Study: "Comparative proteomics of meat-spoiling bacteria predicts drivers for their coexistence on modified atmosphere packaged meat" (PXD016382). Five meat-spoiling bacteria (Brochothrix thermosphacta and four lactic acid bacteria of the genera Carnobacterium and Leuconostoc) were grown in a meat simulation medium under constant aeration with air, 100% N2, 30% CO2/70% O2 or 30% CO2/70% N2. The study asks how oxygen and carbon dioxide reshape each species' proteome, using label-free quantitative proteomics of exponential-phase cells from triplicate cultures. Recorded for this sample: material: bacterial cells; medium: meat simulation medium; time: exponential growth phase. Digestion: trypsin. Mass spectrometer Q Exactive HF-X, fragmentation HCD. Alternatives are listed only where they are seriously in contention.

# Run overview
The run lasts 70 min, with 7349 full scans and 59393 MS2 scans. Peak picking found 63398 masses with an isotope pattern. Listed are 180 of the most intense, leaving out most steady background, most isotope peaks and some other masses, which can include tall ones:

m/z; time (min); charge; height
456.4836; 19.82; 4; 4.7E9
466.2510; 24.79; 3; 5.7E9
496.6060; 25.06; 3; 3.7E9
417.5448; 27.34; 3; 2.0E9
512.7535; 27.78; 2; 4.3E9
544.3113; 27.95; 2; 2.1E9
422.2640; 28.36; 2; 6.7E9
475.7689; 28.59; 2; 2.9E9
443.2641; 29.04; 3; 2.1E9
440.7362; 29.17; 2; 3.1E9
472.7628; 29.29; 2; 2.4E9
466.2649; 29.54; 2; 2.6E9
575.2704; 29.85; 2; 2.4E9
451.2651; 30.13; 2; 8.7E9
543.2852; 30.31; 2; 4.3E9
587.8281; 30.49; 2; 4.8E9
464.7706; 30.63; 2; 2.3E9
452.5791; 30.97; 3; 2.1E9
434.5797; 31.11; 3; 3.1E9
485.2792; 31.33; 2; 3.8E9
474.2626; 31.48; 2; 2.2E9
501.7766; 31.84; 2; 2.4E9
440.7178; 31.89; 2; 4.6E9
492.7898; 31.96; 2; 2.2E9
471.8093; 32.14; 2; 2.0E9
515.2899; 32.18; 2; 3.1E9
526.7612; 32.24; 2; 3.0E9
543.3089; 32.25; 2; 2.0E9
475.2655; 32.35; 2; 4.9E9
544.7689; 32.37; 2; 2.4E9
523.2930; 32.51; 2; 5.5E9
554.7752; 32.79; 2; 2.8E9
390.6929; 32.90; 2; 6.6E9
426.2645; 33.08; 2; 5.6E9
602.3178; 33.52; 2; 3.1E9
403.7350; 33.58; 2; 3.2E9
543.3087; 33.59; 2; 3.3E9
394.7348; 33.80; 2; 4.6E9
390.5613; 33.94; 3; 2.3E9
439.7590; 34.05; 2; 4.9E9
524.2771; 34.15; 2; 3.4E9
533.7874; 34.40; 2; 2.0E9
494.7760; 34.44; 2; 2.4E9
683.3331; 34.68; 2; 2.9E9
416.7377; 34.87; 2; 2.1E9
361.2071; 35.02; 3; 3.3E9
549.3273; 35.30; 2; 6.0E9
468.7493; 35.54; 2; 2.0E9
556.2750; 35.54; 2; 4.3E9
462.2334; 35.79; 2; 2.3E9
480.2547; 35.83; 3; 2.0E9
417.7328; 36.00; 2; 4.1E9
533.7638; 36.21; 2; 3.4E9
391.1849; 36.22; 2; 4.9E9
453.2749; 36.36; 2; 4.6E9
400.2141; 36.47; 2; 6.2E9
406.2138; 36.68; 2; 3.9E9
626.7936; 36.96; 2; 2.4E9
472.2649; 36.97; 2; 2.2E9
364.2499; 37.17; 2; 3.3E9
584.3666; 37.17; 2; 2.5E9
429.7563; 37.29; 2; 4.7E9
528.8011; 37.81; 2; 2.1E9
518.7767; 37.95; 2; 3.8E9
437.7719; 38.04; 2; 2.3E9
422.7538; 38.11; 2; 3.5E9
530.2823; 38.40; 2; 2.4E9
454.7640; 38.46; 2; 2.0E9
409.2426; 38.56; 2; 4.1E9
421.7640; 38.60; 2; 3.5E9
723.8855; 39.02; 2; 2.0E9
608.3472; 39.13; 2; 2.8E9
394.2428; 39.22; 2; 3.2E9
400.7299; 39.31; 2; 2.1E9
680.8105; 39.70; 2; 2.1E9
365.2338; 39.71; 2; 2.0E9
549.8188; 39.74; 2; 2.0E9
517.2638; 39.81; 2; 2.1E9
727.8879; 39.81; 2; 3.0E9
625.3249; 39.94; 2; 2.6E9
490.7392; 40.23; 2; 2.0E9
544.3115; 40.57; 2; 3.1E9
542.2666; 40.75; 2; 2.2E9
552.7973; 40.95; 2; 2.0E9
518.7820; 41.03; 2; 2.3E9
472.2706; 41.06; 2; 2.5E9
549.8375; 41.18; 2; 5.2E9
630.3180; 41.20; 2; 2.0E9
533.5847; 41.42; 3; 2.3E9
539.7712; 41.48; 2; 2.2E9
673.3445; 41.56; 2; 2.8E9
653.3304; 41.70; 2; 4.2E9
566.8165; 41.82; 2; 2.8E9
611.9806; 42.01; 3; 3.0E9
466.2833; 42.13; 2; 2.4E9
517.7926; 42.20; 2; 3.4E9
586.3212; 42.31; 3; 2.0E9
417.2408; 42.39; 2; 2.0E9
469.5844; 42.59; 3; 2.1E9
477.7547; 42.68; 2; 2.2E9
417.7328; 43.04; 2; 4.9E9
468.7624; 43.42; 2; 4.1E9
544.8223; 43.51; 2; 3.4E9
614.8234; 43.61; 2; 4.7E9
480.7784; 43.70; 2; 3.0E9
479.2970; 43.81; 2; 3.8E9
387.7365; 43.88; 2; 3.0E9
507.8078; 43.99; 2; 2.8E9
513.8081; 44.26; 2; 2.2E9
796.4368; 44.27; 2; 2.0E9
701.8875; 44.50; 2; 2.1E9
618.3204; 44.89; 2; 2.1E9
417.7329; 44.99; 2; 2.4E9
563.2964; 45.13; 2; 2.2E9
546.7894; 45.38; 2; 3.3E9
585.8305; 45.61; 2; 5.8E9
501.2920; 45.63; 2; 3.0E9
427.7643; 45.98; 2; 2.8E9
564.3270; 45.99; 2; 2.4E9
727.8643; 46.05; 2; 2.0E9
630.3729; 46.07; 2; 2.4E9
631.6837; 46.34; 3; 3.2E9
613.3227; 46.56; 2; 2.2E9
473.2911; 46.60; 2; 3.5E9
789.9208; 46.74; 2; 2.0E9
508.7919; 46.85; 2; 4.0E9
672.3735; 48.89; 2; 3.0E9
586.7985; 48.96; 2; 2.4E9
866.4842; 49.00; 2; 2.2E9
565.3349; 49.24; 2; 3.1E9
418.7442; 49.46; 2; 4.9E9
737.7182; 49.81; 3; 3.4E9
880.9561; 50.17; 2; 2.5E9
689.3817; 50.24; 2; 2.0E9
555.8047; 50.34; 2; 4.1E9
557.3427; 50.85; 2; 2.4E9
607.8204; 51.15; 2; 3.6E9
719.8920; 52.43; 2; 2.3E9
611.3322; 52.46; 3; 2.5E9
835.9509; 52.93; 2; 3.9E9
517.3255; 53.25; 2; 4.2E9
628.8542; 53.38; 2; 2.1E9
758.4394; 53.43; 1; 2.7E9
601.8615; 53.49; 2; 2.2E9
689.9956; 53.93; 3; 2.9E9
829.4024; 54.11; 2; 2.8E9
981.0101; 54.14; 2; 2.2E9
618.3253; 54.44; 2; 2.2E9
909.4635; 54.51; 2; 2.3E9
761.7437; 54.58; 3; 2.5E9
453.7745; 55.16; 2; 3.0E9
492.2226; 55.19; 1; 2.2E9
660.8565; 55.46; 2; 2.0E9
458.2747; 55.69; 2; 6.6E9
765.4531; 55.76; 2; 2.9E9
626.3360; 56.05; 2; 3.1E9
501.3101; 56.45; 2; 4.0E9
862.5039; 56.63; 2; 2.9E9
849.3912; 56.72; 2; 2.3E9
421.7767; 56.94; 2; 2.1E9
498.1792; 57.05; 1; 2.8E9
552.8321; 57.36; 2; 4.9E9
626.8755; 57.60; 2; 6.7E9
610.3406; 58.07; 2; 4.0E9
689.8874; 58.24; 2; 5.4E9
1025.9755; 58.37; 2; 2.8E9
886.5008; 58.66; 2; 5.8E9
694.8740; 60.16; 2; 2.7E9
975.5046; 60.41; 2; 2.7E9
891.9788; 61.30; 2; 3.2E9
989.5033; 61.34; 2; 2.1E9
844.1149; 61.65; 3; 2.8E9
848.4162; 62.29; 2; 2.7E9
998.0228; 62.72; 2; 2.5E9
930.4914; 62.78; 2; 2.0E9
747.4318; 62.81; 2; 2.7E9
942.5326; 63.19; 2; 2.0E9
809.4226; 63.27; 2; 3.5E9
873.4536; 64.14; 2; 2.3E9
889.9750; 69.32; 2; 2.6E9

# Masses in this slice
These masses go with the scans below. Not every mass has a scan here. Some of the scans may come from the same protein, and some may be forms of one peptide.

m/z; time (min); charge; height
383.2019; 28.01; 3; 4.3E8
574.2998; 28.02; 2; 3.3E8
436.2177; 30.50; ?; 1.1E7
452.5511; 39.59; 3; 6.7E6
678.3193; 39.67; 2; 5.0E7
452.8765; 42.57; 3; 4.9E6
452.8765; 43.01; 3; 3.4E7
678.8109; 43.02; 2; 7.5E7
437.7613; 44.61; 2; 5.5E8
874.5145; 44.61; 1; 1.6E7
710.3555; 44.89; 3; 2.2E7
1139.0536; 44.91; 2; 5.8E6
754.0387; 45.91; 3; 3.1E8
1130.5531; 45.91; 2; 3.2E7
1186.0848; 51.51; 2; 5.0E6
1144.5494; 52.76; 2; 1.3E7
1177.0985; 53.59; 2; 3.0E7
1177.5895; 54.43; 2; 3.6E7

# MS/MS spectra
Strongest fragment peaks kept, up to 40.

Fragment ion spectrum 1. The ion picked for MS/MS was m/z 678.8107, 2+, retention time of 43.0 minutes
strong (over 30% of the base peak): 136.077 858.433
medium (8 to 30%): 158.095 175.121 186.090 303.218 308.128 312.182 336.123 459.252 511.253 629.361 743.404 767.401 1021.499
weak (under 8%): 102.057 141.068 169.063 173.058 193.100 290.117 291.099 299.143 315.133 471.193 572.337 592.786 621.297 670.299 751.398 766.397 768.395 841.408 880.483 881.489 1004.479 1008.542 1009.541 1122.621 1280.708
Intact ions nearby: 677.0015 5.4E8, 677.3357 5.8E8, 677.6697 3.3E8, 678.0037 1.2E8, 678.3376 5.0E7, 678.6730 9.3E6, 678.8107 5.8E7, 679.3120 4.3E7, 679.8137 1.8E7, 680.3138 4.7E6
Peak identities: 175.121 y1 +R, 312.182 y2 +H, 459.252 y3 +F, 572.337 y4 +I, 629.361 y5 +G, 743.404 y6 +N, 858.433 y7 +D, 1021.499 y8 +Y, 511.253 y8++, 592.786 y9++ +Y, 621.297 y10++ +G, 173.058 b2 +N[Deamidated]G, 336.123 b3 +Y, 158.095 y1-NH3, 841.408 y7-NH3, 1004.479 y8-NH3, 308.128 a3, 670.299 precursor-NH3++, 136.077 immonium Y
Interpretation: N[Deamidated]GYYDNGIFHR (99%)

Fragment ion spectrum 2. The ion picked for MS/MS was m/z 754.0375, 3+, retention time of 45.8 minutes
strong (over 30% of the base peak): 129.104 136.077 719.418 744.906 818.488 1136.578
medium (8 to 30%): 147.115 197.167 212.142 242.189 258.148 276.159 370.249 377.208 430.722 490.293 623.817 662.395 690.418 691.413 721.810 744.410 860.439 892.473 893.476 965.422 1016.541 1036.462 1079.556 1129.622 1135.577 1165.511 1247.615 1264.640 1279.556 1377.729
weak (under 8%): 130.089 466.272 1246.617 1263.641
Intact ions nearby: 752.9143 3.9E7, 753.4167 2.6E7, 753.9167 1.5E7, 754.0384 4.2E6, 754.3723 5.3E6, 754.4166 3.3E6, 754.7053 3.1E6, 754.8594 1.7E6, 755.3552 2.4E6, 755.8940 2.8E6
Peak identities: 147.115 y1 +K, 466.272 y4 +ATF, 662.395 y6 +PV, 719.418 y7 +G, 818.488 y8 +V, 965.422 b8, 1036.462 b9 +A, 1165.511 b10 +E, 1279.556 b11 +N, 721.810 b12++ +Y, 129.104 y1-H2O, 130.089 y1-NH3, 136.077 immonium Y
Interpretation: MIDHPQQDAENYVGPVATFK (90%)

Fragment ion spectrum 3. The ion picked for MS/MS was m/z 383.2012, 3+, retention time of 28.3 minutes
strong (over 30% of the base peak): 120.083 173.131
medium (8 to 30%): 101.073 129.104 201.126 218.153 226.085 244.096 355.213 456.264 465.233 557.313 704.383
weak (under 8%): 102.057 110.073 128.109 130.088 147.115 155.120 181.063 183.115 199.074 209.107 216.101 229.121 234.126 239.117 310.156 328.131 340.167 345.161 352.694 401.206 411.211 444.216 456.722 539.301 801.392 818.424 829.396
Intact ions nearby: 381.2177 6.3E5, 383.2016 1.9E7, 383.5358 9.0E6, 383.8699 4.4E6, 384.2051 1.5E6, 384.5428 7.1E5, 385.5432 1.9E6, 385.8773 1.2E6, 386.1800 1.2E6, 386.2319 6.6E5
Peak identities: 147.115 y1 +K, 218.153 y2 +A, 355.213 y3 +H, 456.264 y4 +T, 557.313 y5 +T, 704.383 y6 +F, 352.694 y6++, 818.424 y7 +N, 201.126 b2 +TV, 444.216 b4 +EN, 129.104 y1-H2O, 130.088 y1-NH3, 539.301 y5-H2O, 801.392 y7-NH3, 401.206 y7-NH3++, 465.233 y8-H2O++, 183.115 b2-H2O, 456.722 b8-H2O++, 173.131 a2, 209.107 int. HA, 216.101 int. EN-CO, 226.085 int. EN-H2O, 229.121 int. VE, 239.117 int. TH, 244.096 int. EN, 310.156 int. THA, 340.167 int. TTH, 102.057 immonium E, 110.073 immonium H, 120.083 immonium F
Interpretation: TVENFTTHAK (99%)

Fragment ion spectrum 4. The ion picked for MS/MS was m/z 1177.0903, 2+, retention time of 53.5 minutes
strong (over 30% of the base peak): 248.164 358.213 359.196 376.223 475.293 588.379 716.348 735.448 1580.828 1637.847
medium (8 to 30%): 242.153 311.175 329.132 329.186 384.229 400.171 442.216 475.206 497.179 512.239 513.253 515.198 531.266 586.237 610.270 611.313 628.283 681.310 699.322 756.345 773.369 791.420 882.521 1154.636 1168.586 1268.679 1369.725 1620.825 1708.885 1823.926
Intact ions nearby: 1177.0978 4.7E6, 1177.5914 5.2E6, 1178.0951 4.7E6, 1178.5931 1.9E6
Peak identities: 248.164 y2 +TK, 376.223 y3 +Q, 475.293 y4 +V, 588.379 y5 +I, 735.448 y6 +F, 882.521 y7 +F, 1154.636 y10 +GSQ, 1268.679 y11 +N, 1369.725 y12 +T, 1580.828 y14 +PN, 1637.847 y15 +G, 1708.885 y16 +A, 242.153 b3 +GAL, 329.186 b4 +S, 531.266 b6 +MA, 716.348 b8 +NA, 773.369 b9 +G, 358.213 y3-H2O, 359.196 y3-NH3, 1620.825 y15-NH3, 311.175 b4-H2O, 442.216 b5-H2O, 513.253 b6-H2O, 628.283 b7-NH3, 699.322 b8-NH3, 756.345 b9-NH3, 1168.586 precursor-NH3++
Interpretation: GALSMANAGPNTNGSQFFIVQTK (90%)

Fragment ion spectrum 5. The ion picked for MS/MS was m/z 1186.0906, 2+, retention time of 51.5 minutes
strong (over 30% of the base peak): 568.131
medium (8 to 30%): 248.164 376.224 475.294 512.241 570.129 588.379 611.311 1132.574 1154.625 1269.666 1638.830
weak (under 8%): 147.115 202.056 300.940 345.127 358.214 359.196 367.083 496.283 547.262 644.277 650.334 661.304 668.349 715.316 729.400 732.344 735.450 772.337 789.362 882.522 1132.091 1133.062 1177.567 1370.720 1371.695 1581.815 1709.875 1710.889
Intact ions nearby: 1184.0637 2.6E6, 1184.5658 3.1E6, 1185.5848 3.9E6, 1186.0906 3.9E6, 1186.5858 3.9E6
Peak identities: 147.115 y1 +K, 248.164 y2 +T, 376.224 y3 +Q, 475.294 y4 +V, 588.379 y5 +I, 735.450 y6 +F, 882.522 y7 +F, 1269.666 y11, 1370.720 y12 +T, 1581.815 y14 +PN, 1638.830 y15 +G, 1709.875 y16 +A, 547.262 b6, 661.304 b7 +N, 732.344 b8 +A, 789.362 b9 +G, 358.214 y3-H2O, 359.196 y3-NH3, 644.277 b7-NH3, 668.349 b8-CH4SO, 715.316 b8-NH3, 772.337 b9-NH3, 1710.889 y16 isotope
Interpretation: GALSM[Oxidation]ANAGPNTN[Deamidated]GSQFFIVQTK with an M+1 precursor (90%)

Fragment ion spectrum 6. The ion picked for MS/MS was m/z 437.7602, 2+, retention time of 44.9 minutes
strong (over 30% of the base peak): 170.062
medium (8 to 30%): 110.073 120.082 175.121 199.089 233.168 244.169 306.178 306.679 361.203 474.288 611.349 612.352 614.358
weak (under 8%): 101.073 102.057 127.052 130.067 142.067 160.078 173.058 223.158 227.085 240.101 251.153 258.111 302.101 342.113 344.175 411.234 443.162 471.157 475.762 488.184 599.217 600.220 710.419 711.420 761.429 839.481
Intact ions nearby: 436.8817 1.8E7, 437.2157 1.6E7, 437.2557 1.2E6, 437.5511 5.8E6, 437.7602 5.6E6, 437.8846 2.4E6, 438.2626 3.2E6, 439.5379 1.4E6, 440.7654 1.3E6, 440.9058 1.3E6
Peak identities: 244.169 y2 +PK, 614.358 y6, 761.429 y7 +F, 233.168 a2, 120.082 immonium F
Interpretation: LFADIAPK (90%)

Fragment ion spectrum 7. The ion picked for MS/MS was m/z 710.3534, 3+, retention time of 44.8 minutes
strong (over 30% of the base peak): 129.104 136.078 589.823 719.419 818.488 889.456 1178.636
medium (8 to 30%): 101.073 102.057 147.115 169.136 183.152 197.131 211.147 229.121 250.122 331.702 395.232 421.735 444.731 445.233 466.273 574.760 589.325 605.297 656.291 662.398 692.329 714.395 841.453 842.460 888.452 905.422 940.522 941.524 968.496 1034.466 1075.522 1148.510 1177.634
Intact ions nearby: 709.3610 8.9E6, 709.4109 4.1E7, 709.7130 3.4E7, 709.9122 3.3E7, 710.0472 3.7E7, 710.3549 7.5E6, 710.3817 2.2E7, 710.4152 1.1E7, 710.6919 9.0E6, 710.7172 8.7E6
Compared with scan 2, this peptide measures about 131.05 Da lighter. Recurring here: scan 2's y1, y4, y6, y7 and y8. Shifted by that mass, divided by the ion's charge: that scan's b9 to 905.422 (b8 here), b10 to 1034.466 (b9 here), b11 to 1148.510 (b10 here), b12++ to 656.291 (b11++ here).
Peak identities: 147.115 y1 +K, 395.232 y3 +TF, 466.273 y4 +A, 662.398 y6 +PV, 331.702 y6++, 719.419 y7 +G, 818.488 y8 +V, 229.121 b2 +ID, 905.422 b8, 1034.466 b9 +E, 1148.510 b10 +N, 574.760 b10++, 656.291 b11++ +Y, 129.104 y1-H2O, 169.136 int. PV-CO, 197.131 int. PV, 101.073 immonium Q, 102.057 immonium E, 136.078 immonium Y
Interpretation: IDHPQQDAENYVGPVATFK (90%)

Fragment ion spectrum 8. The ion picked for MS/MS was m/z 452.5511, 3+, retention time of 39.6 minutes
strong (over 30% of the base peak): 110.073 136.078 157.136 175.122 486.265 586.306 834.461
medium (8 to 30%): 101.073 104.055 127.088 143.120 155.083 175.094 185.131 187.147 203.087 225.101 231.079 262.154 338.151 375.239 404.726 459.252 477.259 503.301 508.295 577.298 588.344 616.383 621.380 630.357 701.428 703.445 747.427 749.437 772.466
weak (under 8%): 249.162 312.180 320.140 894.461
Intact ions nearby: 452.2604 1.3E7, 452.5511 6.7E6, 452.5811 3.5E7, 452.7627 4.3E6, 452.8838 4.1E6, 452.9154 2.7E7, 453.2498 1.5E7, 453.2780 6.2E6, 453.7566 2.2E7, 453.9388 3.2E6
Compared with scan 1, the neutral mass is about 0.98 Da lighter. Shared peaks include scan 1's y1, y2 and y3.
Peak identities: 175.122 y1 +R, 312.180 y2 +H, 459.252 y3 +F, 110.073 immonium H, 136.078 immonium Y
Interpretation: NGYYDNGIFHR (90%)

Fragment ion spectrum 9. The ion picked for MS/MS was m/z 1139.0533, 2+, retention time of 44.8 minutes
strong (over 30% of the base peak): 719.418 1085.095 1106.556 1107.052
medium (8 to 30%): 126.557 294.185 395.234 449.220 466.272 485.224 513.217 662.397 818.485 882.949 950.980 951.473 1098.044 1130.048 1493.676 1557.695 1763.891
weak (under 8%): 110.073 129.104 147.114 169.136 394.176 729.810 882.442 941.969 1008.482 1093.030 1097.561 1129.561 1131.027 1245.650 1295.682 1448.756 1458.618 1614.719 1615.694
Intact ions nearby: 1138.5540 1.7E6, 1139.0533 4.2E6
Peak identities: 147.114 y1 +K, 294.185 y2 +F, 395.234 y3 +T, 466.272 y4 +A, 662.397 y6 +PV, 719.418 y7 +G, 818.485 y8 +V, 1295.682 y12, 1763.891 y16, 882.442 y16++, 950.980 y17++ +H, 1008.482 y18++ +D, 513.217 b4, 1458.618 b12, 729.810 b12++, 1557.695 b13 +V, 1614.719 b14 +G, 129.104 y1-H2O, 941.969 y17-H2O++, 449.220 b4-CH4SO, 1493.676 b13-CH4SO, 485.224 a4, 1106.556 precursor-CH4SO++, 1129.561 precursor-H2O++, 1130.048 precursor-NH3++, 110.073 immonium H, 882.949 y16++ isotope, 951.473 y17++ isotope, 1107.052 precursor-CH4SO++ isotope
Interpretation: M[Oxidation]IDHPQQDAENYVGPVATFK with an M+1 precursor (99%)

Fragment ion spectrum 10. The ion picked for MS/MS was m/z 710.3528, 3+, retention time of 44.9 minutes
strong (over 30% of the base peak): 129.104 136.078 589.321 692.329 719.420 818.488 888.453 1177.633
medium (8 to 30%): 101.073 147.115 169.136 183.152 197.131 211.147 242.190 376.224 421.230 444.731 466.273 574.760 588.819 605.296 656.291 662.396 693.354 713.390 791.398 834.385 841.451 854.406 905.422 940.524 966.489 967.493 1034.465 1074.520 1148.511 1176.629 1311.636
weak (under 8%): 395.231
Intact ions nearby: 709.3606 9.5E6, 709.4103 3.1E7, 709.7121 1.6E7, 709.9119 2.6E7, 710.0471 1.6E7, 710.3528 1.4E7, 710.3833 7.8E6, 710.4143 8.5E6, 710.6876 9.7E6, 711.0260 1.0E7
The same precursor as scan 7 and at about the same time. Shared peaks include scan 7's b10++, b11++, y1, y3, y4, y6, y7 and y8.
Peak identities: 147.115 y1 +K, 395.231 y3 +TF, 466.273 y4 +A, 662.396 y6 +PV, 719.420 y7 +G, 818.488 y8 +V, 834.385 b7, 905.422 b8 +A, 1034.465 b9 +E, 1148.511 b10 +N, 574.760 b10++, 656.291 b11++ +Y, 129.104 y1-H2O, 101.073 immonium Q, 136.078 immonium Y
Interpretation: IDHPQQDAENYVGPVATFK (90%)

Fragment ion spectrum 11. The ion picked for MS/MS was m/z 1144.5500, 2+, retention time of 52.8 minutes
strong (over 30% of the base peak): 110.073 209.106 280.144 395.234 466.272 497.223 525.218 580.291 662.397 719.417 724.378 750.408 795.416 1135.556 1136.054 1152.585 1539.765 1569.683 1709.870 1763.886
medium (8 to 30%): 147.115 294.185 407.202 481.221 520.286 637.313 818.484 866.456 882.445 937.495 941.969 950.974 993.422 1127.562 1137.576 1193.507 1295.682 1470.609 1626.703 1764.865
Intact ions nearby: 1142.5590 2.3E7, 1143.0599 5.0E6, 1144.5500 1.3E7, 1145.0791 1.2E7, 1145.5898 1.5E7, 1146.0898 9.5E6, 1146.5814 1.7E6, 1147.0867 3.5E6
Peak identities: 147.115 y1 +K, 294.185 y2 +F, 395.234 y3 +T, 466.272 y4 +A, 662.397 y6 +PV, 719.417 y7 +G, 818.484 y8 +V, 1295.682 y12, 1763.886 y16, 882.445 y16++, 950.974 y17++ +H, 525.218 b4, 993.422 b8, 1193.507 b10 +AE, 1470.609 b12 +NY, 1569.683 b13 +V, 1626.703 b14 +G, 941.969 y17-H2O++, 497.223 a4, 110.073 immonium H
Interpretation: [Formyl]-MIDHPQQDAENYVGPVATFK (35%)

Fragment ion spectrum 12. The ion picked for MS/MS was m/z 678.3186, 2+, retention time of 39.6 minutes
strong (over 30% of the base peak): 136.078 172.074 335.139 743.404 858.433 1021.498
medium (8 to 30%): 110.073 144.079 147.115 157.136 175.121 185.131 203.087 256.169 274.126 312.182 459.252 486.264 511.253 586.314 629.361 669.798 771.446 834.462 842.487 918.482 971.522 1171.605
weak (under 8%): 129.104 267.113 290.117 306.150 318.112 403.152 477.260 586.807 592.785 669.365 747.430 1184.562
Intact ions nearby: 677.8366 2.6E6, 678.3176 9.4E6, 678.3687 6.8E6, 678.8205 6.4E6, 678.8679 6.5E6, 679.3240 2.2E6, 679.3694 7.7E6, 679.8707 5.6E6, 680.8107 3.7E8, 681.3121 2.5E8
The same neutral mass as scan 8, in a different charge state and at about the same time. The peaks in common include that scan's y1, y2 and y3.
Peak identities: 175.121 y1 +R, 312.182 y2 +H, 459.252 y3 +F, 629.361 y5 +GI, 743.404 y6 +N, 858.433 y7 +D, 1021.498 y8 +Y, 511.253 y8++, 1184.562 y9 +Y, 592.785 y9++, 172.074 b2 +NG, 335.139 b3 +Y, 318.112 b3-NH3, 144.079 a2, 110.073 immonium H, 136.078 immonium Y
Interpretation: NGYYDNGIFHR (99%)

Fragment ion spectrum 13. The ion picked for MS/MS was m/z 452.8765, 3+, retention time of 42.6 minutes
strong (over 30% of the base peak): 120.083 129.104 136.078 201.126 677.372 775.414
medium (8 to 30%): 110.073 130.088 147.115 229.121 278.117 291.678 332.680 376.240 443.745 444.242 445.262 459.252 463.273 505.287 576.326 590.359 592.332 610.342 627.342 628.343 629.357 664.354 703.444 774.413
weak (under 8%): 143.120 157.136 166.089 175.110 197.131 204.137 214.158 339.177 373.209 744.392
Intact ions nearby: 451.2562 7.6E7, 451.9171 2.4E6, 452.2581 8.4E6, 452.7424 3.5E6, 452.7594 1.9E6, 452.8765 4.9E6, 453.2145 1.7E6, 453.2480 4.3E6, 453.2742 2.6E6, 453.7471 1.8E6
Peak identities: -
Interpretation: no confident match

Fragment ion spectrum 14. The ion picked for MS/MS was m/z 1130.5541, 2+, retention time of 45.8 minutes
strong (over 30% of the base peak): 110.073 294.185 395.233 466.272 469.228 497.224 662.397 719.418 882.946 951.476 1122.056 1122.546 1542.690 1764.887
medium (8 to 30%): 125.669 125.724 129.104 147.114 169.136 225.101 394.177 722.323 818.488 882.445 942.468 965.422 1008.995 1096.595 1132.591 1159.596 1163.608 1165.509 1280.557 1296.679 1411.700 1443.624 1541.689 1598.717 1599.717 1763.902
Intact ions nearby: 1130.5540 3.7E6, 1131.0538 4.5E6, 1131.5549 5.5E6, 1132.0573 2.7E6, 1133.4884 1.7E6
Same neutral mass as scan 2, at another charge and at about the same time. The peaks in common include that scan's b8, b10, y1, y4, y6, y7 and y8.
Peak identities: 147.114 y1 +K, 294.185 y2 +F, 395.233 y3 +T, 466.272 y4 +A, 662.397 y6 +PV, 719.418 y7 +G, 818.488 y8 +V, 882.445 y16++, 497.224 b4, 965.422 b8, 1165.509 b10 +AE, 1541.689 b13 +NYV, 1598.717 b14 +G, 129.104 y1-H2O, 942.468 y17-NH3++, 469.228 a4, 110.073 immonium H
Interpretation: MIDHPQQDAENYVGPVATFK (99%)

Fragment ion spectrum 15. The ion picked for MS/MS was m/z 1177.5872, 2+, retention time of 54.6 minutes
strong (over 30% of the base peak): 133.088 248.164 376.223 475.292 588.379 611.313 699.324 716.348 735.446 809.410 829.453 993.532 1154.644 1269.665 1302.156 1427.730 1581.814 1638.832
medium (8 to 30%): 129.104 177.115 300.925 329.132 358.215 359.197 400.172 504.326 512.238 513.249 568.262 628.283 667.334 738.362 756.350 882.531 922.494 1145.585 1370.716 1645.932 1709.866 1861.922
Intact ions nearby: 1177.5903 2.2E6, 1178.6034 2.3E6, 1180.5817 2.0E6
Against scan 4, this peptide measures about 0.99 Da heavier. Shared peaks include that scan's b8, y2, y3, y4, y5, y6 and y10. Shifted by that mass: that scan's y11 to 1269.665, y12 to 1370.716, y14 to 1581.814, y15 to 1638.832, y16 to 1709.866.
Peak identities: 248.164 y2 +TK, 376.223 y3 +Q, 475.292 y4 +V, 588.379 y5 +I, 735.446 y6 +F, 1154.644 y10, 1269.665 y11 +N[Deamidated], 1370.716 y12 +T, 1581.814 y14 +PN, 1638.832 y15 +G, 1709.866 y16 +A, 716.348 b8, 129.104 y1-H2O, 358.215 y3-H2O, 359.197 y3-NH3, 513.249 b6-H2O, 628.283 b7-NH3, 699.324 b8-NH3, 756.350 b9-NH3
Interpretation: GALSMANAGPNTN[Deamidated]GSQFFIVQTK (90%)

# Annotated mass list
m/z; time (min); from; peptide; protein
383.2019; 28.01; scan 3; TVENFTTHAK; Peptidyl-prolyl cis-trans isomerase (A0A9Q3SYD8)
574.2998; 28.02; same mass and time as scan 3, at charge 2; TVENFTTHAK; Peptidyl-prolyl cis-trans isomerase (A0A9Q3SYD8)
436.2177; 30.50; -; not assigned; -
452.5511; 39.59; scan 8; NGYYDNGIFHR; Peptidyl-prolyl cis-trans isomerase (A0A9Q3SYD8)
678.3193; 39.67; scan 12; NGYYDNGIFHR; Peptidyl-prolyl cis-trans isomerase (A0A9Q3SYD8)
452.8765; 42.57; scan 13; not assigned; -
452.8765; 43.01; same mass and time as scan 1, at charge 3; N[Deamidated]GYYDNGIFHR; Peptidyl-prolyl cis-trans isomerase (A0A9Q3SYD8)
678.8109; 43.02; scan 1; N[Deamidated]GYYDNGIFHR; Peptidyl-prolyl cis-trans isomerase (A0A9Q3SYD8)
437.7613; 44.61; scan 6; LFADIAPK; Peptidyl-prolyl cis-trans isomerase (A0A9Q3SYD8)
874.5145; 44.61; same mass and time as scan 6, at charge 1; LFADIAPK; Peptidyl-prolyl cis-trans isomerase (A0A9Q3SYD8)
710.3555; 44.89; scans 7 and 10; IDHPQQDAENYVGPVATFK; Peptidyl-prolyl cis-trans isomerase (A0A9Q3SYD8)
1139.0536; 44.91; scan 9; M[Oxidation]IDHPQQDAENYVGPVATFK with an M+1 precursor; Peptidyl-prolyl cis-trans isomerase (A0A9Q3SYD8)
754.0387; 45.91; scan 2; MIDHPQQDAENYVGPVATFK; Peptidyl-prolyl cis-trans isomerase (A0A9Q3SYD8)
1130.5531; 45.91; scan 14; MIDHPQQDAENYVGPVATFK; Peptidyl-prolyl cis-trans isomerase (A0A9Q3SYD8)
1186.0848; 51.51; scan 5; GALSM[Oxidation]ANAGPNTN[Deamidated]GSQFFIVQTK with an M+1 precursor; Peptidyl-prolyl cis-trans isomerase (A0A9Q3SYD8)
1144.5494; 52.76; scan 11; [Formyl]-MIDHPQQDAENYVGPVATFK (only a guess); Peptidyl-prolyl cis-trans isomerase (A0A9Q3SYD8), if the peptide is right
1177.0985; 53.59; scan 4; GALSMANAGPNTNGSQFFIVQTK; Peptidyl-prolyl cis-trans isomerase (A0A9Q3SYD8)
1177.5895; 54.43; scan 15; GALSMANAGPNTN[Deamidated]GSQFFIVQTK; Peptidyl-prolyl cis-trans isomerase (A0A9Q3SYD8)

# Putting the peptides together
- Scans 1, 2, 3, 4, 5, 6, 7, 8, 9, 10, 12, 14 and 15: 6 peptides of Peptidyl-prolyl cis-trans isomerase (C122C_1012, A0A9Q3SYD8). These scans cover residues 1-20, 30-58 and 98-120 of its 169 residues. Scan 11 may belong here too.